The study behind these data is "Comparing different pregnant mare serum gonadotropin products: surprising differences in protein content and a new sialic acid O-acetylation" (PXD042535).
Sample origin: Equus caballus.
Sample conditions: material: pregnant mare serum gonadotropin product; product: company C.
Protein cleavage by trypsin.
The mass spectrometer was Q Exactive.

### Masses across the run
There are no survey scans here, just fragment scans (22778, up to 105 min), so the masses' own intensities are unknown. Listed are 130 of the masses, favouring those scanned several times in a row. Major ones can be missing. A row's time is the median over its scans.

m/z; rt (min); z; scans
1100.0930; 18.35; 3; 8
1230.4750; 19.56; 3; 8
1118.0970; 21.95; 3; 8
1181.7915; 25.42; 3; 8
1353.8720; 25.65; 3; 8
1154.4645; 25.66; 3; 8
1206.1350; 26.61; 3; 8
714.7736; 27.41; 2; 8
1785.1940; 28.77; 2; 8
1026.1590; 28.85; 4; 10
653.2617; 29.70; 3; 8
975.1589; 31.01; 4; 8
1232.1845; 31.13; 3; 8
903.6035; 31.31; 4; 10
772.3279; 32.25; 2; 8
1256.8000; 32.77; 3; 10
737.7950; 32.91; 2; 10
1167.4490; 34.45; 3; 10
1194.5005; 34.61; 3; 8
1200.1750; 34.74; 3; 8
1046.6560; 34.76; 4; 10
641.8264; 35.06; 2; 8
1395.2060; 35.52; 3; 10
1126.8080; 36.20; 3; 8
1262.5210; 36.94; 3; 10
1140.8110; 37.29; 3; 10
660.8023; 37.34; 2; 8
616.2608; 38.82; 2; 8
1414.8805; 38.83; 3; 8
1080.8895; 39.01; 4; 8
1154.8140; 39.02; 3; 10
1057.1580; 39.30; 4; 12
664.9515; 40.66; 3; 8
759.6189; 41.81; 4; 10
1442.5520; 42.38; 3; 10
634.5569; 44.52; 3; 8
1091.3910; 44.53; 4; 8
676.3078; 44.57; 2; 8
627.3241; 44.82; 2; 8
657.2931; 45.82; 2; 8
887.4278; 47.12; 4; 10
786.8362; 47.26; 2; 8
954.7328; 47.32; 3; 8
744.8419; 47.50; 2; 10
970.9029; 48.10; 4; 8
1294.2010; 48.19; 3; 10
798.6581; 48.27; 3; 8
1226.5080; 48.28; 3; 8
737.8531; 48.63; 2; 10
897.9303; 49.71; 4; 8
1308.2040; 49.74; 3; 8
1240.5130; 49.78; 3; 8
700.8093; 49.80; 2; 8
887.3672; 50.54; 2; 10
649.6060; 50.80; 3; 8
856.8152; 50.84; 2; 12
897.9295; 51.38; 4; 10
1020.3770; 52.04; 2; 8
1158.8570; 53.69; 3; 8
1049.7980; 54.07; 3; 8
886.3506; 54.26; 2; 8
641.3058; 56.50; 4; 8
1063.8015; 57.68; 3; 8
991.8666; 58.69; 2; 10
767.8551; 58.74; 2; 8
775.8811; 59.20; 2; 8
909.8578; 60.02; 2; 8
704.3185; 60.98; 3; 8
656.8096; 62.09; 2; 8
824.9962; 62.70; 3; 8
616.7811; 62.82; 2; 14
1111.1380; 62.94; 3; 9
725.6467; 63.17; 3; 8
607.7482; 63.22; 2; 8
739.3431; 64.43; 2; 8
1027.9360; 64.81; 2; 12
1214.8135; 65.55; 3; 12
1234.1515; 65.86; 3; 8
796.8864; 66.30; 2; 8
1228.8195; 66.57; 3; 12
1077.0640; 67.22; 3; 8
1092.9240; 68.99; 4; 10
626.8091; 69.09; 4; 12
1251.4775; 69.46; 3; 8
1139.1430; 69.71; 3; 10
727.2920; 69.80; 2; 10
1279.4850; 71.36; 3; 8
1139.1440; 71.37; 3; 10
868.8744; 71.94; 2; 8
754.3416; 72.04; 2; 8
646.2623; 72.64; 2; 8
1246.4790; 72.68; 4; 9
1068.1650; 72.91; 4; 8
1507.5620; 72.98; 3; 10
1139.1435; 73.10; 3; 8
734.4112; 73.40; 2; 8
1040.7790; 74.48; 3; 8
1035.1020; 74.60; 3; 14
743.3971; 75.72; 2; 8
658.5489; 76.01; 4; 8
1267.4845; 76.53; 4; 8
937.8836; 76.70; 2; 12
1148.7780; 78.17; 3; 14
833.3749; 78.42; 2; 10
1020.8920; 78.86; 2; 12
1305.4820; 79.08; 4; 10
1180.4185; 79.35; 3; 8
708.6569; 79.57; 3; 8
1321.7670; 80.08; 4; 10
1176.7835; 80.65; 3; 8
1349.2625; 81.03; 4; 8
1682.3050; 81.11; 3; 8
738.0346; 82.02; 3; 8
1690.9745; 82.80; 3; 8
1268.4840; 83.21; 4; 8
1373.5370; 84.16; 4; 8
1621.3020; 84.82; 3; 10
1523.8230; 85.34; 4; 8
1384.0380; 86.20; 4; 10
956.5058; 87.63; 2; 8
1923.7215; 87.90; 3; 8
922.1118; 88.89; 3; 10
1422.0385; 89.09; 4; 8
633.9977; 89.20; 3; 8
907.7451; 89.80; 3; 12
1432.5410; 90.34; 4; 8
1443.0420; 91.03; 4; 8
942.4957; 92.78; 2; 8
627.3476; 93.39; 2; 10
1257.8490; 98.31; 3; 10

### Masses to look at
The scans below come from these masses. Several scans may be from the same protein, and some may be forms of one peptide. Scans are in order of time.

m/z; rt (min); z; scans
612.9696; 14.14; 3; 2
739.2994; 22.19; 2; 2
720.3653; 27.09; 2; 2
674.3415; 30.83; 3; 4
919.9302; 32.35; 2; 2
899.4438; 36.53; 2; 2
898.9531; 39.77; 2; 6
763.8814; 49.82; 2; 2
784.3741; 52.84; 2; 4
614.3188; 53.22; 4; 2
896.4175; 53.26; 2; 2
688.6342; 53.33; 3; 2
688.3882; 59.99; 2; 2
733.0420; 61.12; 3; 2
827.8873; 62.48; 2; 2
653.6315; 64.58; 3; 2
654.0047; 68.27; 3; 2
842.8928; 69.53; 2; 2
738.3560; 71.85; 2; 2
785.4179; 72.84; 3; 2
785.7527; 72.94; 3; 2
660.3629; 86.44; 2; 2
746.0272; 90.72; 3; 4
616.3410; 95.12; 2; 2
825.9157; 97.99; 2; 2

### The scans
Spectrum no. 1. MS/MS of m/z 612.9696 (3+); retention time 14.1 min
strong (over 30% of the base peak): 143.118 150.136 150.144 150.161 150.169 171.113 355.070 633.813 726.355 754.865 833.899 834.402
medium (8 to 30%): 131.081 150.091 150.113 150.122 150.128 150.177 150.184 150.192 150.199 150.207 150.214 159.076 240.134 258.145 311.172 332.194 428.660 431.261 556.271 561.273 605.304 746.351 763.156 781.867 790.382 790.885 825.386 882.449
Top hit: AVSAGGQGAQQGGHAEVGQK - 0.99
Source protein: Solute carrier family 38 member 10 (SLC38A10, F7AGT7)
Peak labels:
131.081 int SA-CO
143.118 a2
159.076 int SA
171.113 b2
240.134 b3-H2O
258.145 b3
311.172 b4-H2O
332.194 y3
431.261 y4
556.271 y18+++
561.273 y11-NH3++
605.304 y12++
633.813 y13++
726.355 y15++
746.351 y16-NH3++
754.865 y16++
781.867 b18++
790.382 y17++
790.885 y17++ isotope
825.386 y18-NH3++
833.899 y18++
834.402 y18++ isotope
882.449 y9

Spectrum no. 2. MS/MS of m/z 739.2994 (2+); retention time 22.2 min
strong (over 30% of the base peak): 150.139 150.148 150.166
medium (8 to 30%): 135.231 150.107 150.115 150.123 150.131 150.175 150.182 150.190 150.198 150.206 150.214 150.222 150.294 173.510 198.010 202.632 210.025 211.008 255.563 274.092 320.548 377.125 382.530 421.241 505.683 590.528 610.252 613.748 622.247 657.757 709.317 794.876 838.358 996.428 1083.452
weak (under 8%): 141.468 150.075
Top hit: FSC(cam)SGTEVTC(cam)SDK - 0.90
Source protein: Phospholipase A2 (PLA2G1B, P00594)
Peak labels:
377.125 b3-H2O
610.252 y5
622.247 y11++
709.317 y6
838.358 y7
996.428 y9
1083.452 y10

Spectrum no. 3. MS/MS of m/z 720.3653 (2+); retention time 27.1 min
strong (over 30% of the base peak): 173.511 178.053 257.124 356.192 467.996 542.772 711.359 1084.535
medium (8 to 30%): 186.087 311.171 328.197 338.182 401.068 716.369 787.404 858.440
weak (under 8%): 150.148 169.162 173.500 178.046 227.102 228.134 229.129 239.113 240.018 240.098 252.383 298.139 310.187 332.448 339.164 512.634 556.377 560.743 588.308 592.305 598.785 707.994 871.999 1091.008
Top hit: QGAVPEAAGAGVQER - 0.99
Source protein: Solute carrier family 38 member 10 (SLC38A10, F7AGT7)
Peak labels:
186.087 b2
227.102 int PE
228.134 int VQ
229.129 a3
239.113 b3-H2O
240.098 b3-NH3
257.124 b3
298.139 int PEA
328.197 a4
338.182 b4-H2O
339.164 b4-NH3
356.192 b4
542.772 y11++
588.308 y5
592.305 y12++
711.359 prec-H2O++
716.369 y7
787.404 y8
858.440 y9
1084.535 y11

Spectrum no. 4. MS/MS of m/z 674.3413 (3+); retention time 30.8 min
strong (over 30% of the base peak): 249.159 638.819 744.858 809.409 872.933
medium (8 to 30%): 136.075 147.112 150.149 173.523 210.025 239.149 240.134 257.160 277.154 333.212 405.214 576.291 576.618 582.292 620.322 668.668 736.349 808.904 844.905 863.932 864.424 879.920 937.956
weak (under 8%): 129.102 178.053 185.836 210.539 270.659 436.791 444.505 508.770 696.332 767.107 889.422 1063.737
Top hit: YIQKPDNRPC(cam)SITDSVK - 0.90
Source protein: ABI family member 3 binding protein (ABI3BP, A0A3Q2HMS9)
Peak labels:
129.102 y1-H2O
136.075 immonium Y
147.112 y1
249.159 a2
257.160 int QK
277.154 b2
333.212 y3
405.214 b3
582.292 y15+++
638.819 y11++
668.668 prec-NH3+++
696.332 y12++
736.349 y13-NH3++
744.858 y13++
808.904 y14++
809.409 y14++ isotope
844.905 b14++
863.932 y15-H2O++
864.424 y15-NH3++
872.933 y15++
937.956 b16++

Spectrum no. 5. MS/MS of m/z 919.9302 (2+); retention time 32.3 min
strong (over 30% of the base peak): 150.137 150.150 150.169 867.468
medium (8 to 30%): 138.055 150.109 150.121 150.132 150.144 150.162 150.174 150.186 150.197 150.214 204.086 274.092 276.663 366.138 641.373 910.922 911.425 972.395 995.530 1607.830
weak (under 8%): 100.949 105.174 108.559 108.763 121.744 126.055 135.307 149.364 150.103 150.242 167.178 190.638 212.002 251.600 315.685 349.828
Top hit: QDGEEVDAQPEPGVAAAR - 0.60
Source protein: Solute carrier family 38 member 10 (SLC38A10, F7AGT7), if the peptide is right
Peak labels:
641.373 y7
867.468 y9
910.922 prec-H2O++
911.425 prec-NH3++
972.395 b9
995.530 y10

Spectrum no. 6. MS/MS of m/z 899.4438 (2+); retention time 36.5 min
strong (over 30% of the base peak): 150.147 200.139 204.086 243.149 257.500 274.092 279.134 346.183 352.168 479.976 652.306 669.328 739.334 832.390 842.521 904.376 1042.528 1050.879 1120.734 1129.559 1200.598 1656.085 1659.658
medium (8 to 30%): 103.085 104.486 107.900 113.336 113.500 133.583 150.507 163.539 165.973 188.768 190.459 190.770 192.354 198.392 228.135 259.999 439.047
Top hit: NLNQQASPLN(deam)SAGGVGNR - 0.75
Source protein: Multimerin-1 (MMRN1, F7A1S2), if the peptide is right
Peak labels:
200.139 a2
228.135 b2
346.183 y3
652.306 b6-NH3
669.328 b6
739.334 b7-NH3
832.390 y9
1042.528 y11
1129.559 y12
1200.598 y13

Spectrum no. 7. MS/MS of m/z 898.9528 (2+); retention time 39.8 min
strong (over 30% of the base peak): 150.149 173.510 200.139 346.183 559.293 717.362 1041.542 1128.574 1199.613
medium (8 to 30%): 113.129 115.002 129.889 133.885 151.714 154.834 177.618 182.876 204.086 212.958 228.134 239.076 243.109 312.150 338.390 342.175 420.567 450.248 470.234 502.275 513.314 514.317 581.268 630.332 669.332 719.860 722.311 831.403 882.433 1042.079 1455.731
Top hit: NLNQQASPLNSAGGVGNR - 0.99
Source protein: Multimerin-1 (MMRN1, F7A1S2)
Peak labels:
200.139 a2
228.134 b2
243.109 int NQ
342.175 b3
346.183 y3
470.234 b4
502.275 y5
559.293 y6
581.268 b5-NH3
630.332 y7
669.332 b6
717.362 y8
719.860 y15-NH3++
831.403 y9
1041.542 y11
1128.574 y12
1199.613 y13
1455.731 y15

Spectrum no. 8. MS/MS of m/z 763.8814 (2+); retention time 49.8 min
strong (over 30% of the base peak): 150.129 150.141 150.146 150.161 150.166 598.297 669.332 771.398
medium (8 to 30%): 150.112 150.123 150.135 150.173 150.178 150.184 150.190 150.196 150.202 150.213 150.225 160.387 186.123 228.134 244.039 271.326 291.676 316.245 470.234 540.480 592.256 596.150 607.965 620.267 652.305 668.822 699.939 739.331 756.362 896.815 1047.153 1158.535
Compared with scan 7, the neutral mass is about 270.14 Da lighter. Recurring here: that scan's b2, b4 and b6. Moved by the same mass: scan 7's y11 to 771.398 (y9 here).
Top hit: NLNQQASPLNSAGGVG - 0.90
Source protein: Multimerin-1 (MMRN1, F7A1S2)
Peak labels:
228.134 b2
470.234 b4
598.297 b5
652.305 b6-NH3
669.332 b6
739.331 b7-NH3
756.362 b7
771.398 y9

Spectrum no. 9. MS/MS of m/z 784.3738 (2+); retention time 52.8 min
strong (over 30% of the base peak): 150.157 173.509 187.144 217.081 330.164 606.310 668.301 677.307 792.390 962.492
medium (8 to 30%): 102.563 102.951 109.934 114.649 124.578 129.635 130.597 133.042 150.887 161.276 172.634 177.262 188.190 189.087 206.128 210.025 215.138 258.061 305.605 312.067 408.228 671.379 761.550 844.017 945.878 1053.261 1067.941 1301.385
Top hit: TIC(cam)GSSGIWSSTSPK - 0.80
Source protein: Selectin L (SELL, F7E0Z9), if the peptide is right
Peak labels:
133.042 immonium C(cam)
187.144 a2
215.138 b2
606.310 y6
668.301 y13-H2O++
677.307 y13++
792.390 y7
962.492 y9

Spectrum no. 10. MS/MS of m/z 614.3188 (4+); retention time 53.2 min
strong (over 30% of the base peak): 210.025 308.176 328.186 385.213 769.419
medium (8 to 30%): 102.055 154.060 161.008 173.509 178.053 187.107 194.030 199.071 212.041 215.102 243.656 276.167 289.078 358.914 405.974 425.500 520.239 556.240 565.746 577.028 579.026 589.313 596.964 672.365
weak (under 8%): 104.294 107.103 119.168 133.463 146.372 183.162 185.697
Top hit: DVLLPHKPAPEGSQSEPGPLETR - 0.90
Source protein: ABI family member 3 binding protein (ABI3BP, A0A3Q2HMS9)
Peak labels:
102.055 immonium E
187.107 a2
215.102 b2
276.167 y2
308.176 y5++
328.186 b3
385.213 y7++
672.365 y6
769.419 y7

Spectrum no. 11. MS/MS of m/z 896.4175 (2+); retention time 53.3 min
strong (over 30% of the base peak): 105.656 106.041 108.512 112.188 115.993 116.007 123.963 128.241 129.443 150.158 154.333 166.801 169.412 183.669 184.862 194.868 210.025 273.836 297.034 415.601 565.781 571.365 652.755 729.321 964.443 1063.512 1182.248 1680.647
Top hit: HEYAEVVFTANDSGPR - 0.60
Source protein: Transthyretin (TTR, F6UL68), if the peptide is right
Peak labels:
729.321 b6
964.443 y9
1063.512 y10

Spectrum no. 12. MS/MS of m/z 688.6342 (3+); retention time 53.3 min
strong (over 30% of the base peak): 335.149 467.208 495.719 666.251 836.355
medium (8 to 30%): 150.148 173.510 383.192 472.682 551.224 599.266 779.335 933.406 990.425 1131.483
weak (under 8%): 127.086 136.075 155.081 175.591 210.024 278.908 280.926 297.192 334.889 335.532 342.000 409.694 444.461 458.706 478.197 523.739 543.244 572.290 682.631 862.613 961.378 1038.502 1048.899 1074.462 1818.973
Top hit: GTYLHNDC(cam)LGPGLDTDC(cam)R - 0.99
Source protein: Tumor necrosis factor receptor superfamily member 1A (TNFRSF1A, A0A5F5Q204)
Peak labels:
127.086 int GP-CO
136.075 immonium Y
155.081 int GP
335.149 y2
383.192 int PGLD
467.208 y8++
472.682 b8-NH3++
495.719 y9++
551.224 y4
599.266 int PGLDTD
666.251 y5
682.631 prec-H2O+++
779.335 y6
836.355 y7
933.406 y8
961.378 b8
990.425 y9
1074.462 b9
1131.483 b10

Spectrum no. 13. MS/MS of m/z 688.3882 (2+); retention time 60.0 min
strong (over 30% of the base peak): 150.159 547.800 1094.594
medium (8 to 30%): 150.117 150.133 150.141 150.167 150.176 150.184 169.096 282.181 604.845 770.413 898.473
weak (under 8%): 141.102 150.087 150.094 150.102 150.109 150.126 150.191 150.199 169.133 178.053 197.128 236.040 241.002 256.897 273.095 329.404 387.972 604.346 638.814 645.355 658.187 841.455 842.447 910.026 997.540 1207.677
Top hit: APLPVGAGPQAELR - 0.90
Source protein: Solute carrier family 38 member 10 (SLC38A10, F7AGT7)
Peak labels:
141.102 a2
169.096 b2
169.133 int PV-CO
197.128 int PV
282.181 b3
547.800 y11++
604.346 y12++
770.413 y7
841.455 y8
898.473 y9
997.540 y10
1094.594 y11
1207.677 y12

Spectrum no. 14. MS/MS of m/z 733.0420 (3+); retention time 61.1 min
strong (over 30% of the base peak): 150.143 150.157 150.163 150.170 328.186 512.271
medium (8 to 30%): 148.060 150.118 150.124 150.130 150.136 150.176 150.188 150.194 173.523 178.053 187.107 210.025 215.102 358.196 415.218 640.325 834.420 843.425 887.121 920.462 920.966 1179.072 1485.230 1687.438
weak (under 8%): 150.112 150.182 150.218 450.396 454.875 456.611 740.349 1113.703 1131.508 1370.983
Relative to scan 10, the neutral mass is about 257.14 Da lighter. Shared peaks include that scan's b2 and b3. Shifted by that mass: scan 10's y6 to 415.218 (y4 here), y7 to 512.271 (y5 here).
Top hit: DVLLPHKPAPEGSQSEPGPLE - 0.90
Source protein: ABI family member 3 binding protein (ABI3BP, A0A3Q2HMS9)
Peak labels:
148.060 y1
187.107 a2
215.102 b2
328.186 b3
358.196 y3
415.218 y4
512.271 y5
834.420 b16-H2O++
843.425 b16++
920.462 b18++
920.966 b18++ isotope

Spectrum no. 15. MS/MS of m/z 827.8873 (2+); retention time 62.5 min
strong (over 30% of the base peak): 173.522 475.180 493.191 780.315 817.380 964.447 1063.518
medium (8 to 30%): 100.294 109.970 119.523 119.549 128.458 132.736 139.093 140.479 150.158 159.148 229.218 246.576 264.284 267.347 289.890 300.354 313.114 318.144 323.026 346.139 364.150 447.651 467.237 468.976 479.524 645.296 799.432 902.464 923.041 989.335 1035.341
Top hit: EYAEVVFTANDSGPR - 0.90
Source protein: Transthyretin (TTR, F6UL68)
Peak labels:
346.139 b3-H2O
364.150 b3
475.180 b4-H2O
493.191 b4
645.296 y6
817.380 y8
964.447 y9
1063.518 y10

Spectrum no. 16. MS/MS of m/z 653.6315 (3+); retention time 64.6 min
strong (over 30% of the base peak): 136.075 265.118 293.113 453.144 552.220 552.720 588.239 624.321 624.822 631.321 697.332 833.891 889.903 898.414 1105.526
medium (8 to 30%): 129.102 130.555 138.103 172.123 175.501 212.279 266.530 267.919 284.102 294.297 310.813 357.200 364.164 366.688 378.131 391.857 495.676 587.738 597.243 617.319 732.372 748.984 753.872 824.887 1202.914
Top hit: YEC(cam)LC(cam)KPEFTGPLC(cam)GK - 0.99
Source protein: Delta like non-canonical Notch ligand 1 (DLK1, A0A5F5PEH0)
Peak labels:
129.102 y1-H2O
136.075 immonium Y
265.118 a2
293.113 b2
364.164 y3
366.688 y7++
453.144 b3
617.319 y11++
631.321 y6
697.332 y12++
732.372 y7
753.872 y13++
824.887 y14-H2O++
833.891 y14++
889.903 y15-NH3++
898.414 y15++
1105.526 y10

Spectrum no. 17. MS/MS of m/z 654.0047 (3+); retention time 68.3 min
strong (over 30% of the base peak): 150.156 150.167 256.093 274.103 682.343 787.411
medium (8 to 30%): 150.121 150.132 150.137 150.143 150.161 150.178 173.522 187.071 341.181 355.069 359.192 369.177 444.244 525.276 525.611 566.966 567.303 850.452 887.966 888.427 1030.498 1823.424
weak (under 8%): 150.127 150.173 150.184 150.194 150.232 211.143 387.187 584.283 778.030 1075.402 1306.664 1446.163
Top hit: ADSLPLPVHAAGAMGQPAEK - 0.90
Source protein: Solute carrier family 38 member 10 (SLC38A10, F7AGT7)
Peak labels:
187.071 b2
211.143 int LP
256.093 b3-H2O
274.103 b3
359.192 a4
369.177 b4-H2O
387.187 b4
444.244 y4
584.283 y12++
682.343 y14++
787.411 y16++
888.427 y9
1030.498 y11

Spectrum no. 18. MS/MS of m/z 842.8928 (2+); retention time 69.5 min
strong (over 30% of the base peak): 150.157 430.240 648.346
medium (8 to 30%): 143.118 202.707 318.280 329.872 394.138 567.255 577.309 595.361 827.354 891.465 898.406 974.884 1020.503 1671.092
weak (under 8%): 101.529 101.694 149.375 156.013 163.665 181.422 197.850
Top hit: GLEDSYEGSVAFPTGR - 0.90
Source protein: Phospholipase B-like (PLBD2, F6X085)
Peak labels:
143.118 a2
430.240 y4
577.309 y5
648.346 y6
891.465 y9
1020.503 y10

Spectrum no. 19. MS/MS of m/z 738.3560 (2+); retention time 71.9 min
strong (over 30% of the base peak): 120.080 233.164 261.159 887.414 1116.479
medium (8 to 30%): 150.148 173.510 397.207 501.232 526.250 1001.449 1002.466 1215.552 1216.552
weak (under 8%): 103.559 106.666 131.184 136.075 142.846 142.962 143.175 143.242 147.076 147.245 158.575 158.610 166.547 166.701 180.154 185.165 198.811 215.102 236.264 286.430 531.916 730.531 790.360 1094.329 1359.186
Top hit: FLVDNPYTESYK - 0.99
Source protein: Phospholipase A2 (PLA2G1B, P00594)
Peak labels:
120.080 immonium F
136.075 immonium Y
215.102 int VD
233.164 a2
261.159 b2
397.207 y3
501.232 y8++
526.250 y4
790.360 y6
887.414 y7
1001.449 y8
1116.479 y9
1215.552 y10
1216.552 y10 isotope

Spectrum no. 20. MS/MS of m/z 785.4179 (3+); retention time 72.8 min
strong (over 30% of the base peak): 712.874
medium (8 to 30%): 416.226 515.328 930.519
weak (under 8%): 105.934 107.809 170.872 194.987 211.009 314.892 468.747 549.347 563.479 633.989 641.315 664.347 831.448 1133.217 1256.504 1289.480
Top hit: GVHLQPQAVPPEEQDTLVAVAR - 0.60
Source protein: Solute carrier family 38 member 10 (SLC38A10, F7AGT7), if the peptide is right
Peak labels:
416.226 b8++
515.328 y5
664.347 y12++
712.874 y13++
831.448 b8
930.519 b9

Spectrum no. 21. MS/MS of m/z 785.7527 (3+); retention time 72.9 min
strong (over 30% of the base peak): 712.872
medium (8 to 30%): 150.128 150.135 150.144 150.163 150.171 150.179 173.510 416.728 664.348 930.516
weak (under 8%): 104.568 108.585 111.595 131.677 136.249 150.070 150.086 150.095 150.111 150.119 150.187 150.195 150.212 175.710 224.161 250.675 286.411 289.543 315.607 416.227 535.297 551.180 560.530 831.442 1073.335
Top hit: GVHLQPQAVPPEEQDTLVAVAR selected as M+1 - 0.60
Source protein: Solute carrier family 38 member 10 (SLC38A10, F7AGT7), if the peptide is right
Peak labels:
416.227 b8++
416.728 b8++ isotope
535.297 b5
664.348 y12++
712.872 y13++
831.442 b8
930.516 b9

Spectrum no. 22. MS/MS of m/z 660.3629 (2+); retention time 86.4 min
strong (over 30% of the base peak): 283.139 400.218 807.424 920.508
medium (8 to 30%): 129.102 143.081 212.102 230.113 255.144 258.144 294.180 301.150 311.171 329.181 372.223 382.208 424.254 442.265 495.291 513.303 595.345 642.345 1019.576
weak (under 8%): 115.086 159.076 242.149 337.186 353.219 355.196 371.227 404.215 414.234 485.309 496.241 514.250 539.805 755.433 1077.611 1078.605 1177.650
Top hit: AASAVLPDSTLKF - 0.99
Source protein: Multimerin-1 (MMRN1, F7A1S2)
Peak labels:
115.086 a2
143.081 b2
159.076 int AS
212.102 b3-H2O
230.113 b3
258.144 int SAV
283.139 b4-H2O
294.180 y2
301.150 b4
329.181 int ASAV
371.227 int SAVL
372.223 a5
382.208 b5-H2O
400.218 b5
404.215 y7++
485.309 a6
495.291 b6-H2O
513.303 b6
514.250 int PDSTL
595.345 y5
642.345 int PDSTLK
807.424 y7
920.508 y8
1019.576 y9
1177.650 y11

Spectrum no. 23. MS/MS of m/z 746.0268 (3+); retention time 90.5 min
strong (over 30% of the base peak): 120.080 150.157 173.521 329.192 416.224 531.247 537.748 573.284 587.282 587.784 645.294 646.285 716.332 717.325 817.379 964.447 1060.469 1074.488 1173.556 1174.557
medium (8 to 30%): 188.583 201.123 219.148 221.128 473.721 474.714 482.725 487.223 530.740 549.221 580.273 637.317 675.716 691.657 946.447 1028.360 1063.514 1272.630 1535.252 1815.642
Compared with scan 15, the neutral mass is about 581.30 Da heavier. Recurring here: scan 15's y6, y8, y9 and y10. Moved by the same mass: scan 15's b4 to 1074.488 (b9 here).
Top hit: ISPFHEYAEVVFTANDSGPR - 0.99
Source protein: Transthyretin (TTR, F6UL68)
Peak labels:
120.080 immonium F
201.123 b2
329.192 y3
416.224 y4
473.721 y9-H2O++
482.725 y9++
531.247 y5
537.748 b9++
573.284 y11-NH3++
587.282 b10++
587.784 b10++ isotope
637.317 y12-H2O++
645.294 y6
716.332 y7
817.379 y8
964.447 y9
1063.514 y10
1074.488 b9
1173.556 b10
1174.557 b10 isotope
1272.630 b11

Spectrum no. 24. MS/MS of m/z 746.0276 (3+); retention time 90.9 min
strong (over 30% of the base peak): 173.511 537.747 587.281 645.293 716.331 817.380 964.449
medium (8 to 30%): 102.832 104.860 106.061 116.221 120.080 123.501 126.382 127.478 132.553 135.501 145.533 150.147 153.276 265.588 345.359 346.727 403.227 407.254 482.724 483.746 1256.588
Same precursor as scan 23 and at about the same time. Recurring here: that scan's b9++, b10++, y6, y7, y8, y9 and y9++.
Top hit: ISPFHEYAEVVFTANDSGPR - 0.90
Source protein: Transthyretin (TTR, F6UL68)
Peak labels:
120.080 immonium F
482.724 y9++
537.747 b9++
587.281 b10++
645.293 y6
716.331 y7
817.380 y8
964.449 y9

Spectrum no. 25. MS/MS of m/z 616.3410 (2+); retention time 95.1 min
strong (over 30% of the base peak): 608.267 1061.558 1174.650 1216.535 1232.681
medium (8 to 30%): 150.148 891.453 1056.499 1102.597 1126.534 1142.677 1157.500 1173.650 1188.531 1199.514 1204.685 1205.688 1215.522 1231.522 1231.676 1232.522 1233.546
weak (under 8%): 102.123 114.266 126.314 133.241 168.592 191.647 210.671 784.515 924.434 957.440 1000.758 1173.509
Top hit: not identified

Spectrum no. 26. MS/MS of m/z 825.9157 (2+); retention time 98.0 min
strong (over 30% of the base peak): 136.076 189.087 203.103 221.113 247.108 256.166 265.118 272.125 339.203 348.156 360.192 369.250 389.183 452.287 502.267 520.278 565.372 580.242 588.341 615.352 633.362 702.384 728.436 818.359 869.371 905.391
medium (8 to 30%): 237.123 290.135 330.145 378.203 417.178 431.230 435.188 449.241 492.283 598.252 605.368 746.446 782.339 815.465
Top hit: YTIAALLSPYSYSTT - 0.99
Source protein: Transthyretin (TTR, F6UL68)
Peak labels:
136.076 immonium Y
189.087 int ST
203.103 y2-H2O
221.113 y2
237.123 a2
247.108 b2-H2O
256.166 int IAA
265.118 b2
290.135 y3-H2O
330.145 int SPY-H2O
348.156 int SPY
360.192 b3-H2O
369.250 int IAAL
378.203 b3
431.230 b4-H2O
435.188 int SPYS
449.241 b4
492.283 a5
502.267 b5-H2O
520.278 b5
598.252 int PYSYS
605.368 a6
615.352 b6-H2O
633.362 b6
728.436 b7-H2O
746.446 b7
815.465 b8-H2O
818.359 y7
905.391 y8

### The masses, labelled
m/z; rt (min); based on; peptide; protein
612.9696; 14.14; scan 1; AVSAGGQGAQQGGHAEVGQK; SLC38A10
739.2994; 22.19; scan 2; FSC(cam)SGTEVTC(cam)SDK; PLA2G1B
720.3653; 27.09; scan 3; QGAVPEAAGAGVQER; SLC38A10
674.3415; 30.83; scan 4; YIQKPDNRPC(cam)SITDSVK; ABI3BP
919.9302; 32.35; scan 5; QDGEEVDAQPEPGVAAAR (uncertain); SLC38A10, if the peptide is right
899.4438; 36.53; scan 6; NLNQQASPLN(deam)SAGGVGNR (uncertain); MMRN1, if the peptide is right
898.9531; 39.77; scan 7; NLNQQASPLNSAGGVGNR; MMRN1
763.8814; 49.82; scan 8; NLNQQASPLNSAGGVG; MMRN1
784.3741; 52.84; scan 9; TIC(cam)GSSGIWSSTSPK (uncertain); SELL, if the peptide is right
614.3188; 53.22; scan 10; DVLLPHKPAPEGSQSEPGPLETR; ABI3BP
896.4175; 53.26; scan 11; HEYAEVVFTANDSGPR (uncertain); TTR, if the peptide is right
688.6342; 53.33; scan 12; GTYLHNDC(cam)LGPGLDTDC(cam)R; TNFRSF1A
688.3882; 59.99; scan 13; APLPVGAGPQAELR; SLC38A10
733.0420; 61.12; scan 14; DVLLPHKPAPEGSQSEPGPLE; ABI3BP
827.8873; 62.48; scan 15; EYAEVVFTANDSGPR; TTR
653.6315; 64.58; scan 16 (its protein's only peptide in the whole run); YEC(cam)LC(cam)KPEFTGPLC(cam)GK; DLK1 (rests on one peptide)
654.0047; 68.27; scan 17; ADSLPLPVHAAGAMGQPAEK; SLC38A10
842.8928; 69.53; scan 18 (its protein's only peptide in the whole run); GLEDSYEGSVAFPTGR; PLBD2 (rests on one peptide)
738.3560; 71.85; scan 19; FLVDNPYTESYK; PLA2G1B
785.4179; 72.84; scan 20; GVHLQPQAVPPEEQDTLVAVAR (uncertain); SLC38A10, if the peptide is right
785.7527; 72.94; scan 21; GVHLQPQAVPPEEQDTLVAVAR selected as M+1 (uncertain); SLC38A10, if the peptide is right
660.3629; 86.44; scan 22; AASAVLPDSTLKF; MMRN1
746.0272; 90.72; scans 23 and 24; ISPFHEYAEVVFTANDSGPR; TTR
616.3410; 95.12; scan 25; not assigned; -
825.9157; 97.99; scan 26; YTIAALLSPYSYSTT; TTR

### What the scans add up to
- Scans 1, 3, 13 and 17: 4 peptides of Solute carrier family 38 member 10 (SLC38A10, F7AGT7). These scans cover residues 614-633, 640-653, 824-838 and 941-960 of its 1086 residues. Scans 5, 20 and 21 may belong here too.
- Scans 2 and 19: 2 peptides of Phospholipase A2 (PLA2G1B, P00594). These scans cover residues 70-94 of its 132 residues.
- Scans 4, 10 and 14: 3 peptides of ABI family member 3 binding protein (ABI3BP, A0A3Q2HMS9). These scans cover residues 1203-1225 and 1427-1443 of its 1697 residues.
- Scans 7, 8 and 22: 3 peptides of Multimerin-1 (MMRN1, F7A1S2). These scans cover residues 130-142 and 149-166 of its 1185 residues. Scan 6 may belong here too.
- Scans 15, 23, 24 and 26: 3 peptides of Transthyretin (TTR, F6UL68). These scans cover residues 104-123 and 125-139 of its 147 residues. Scan 11 may belong here too.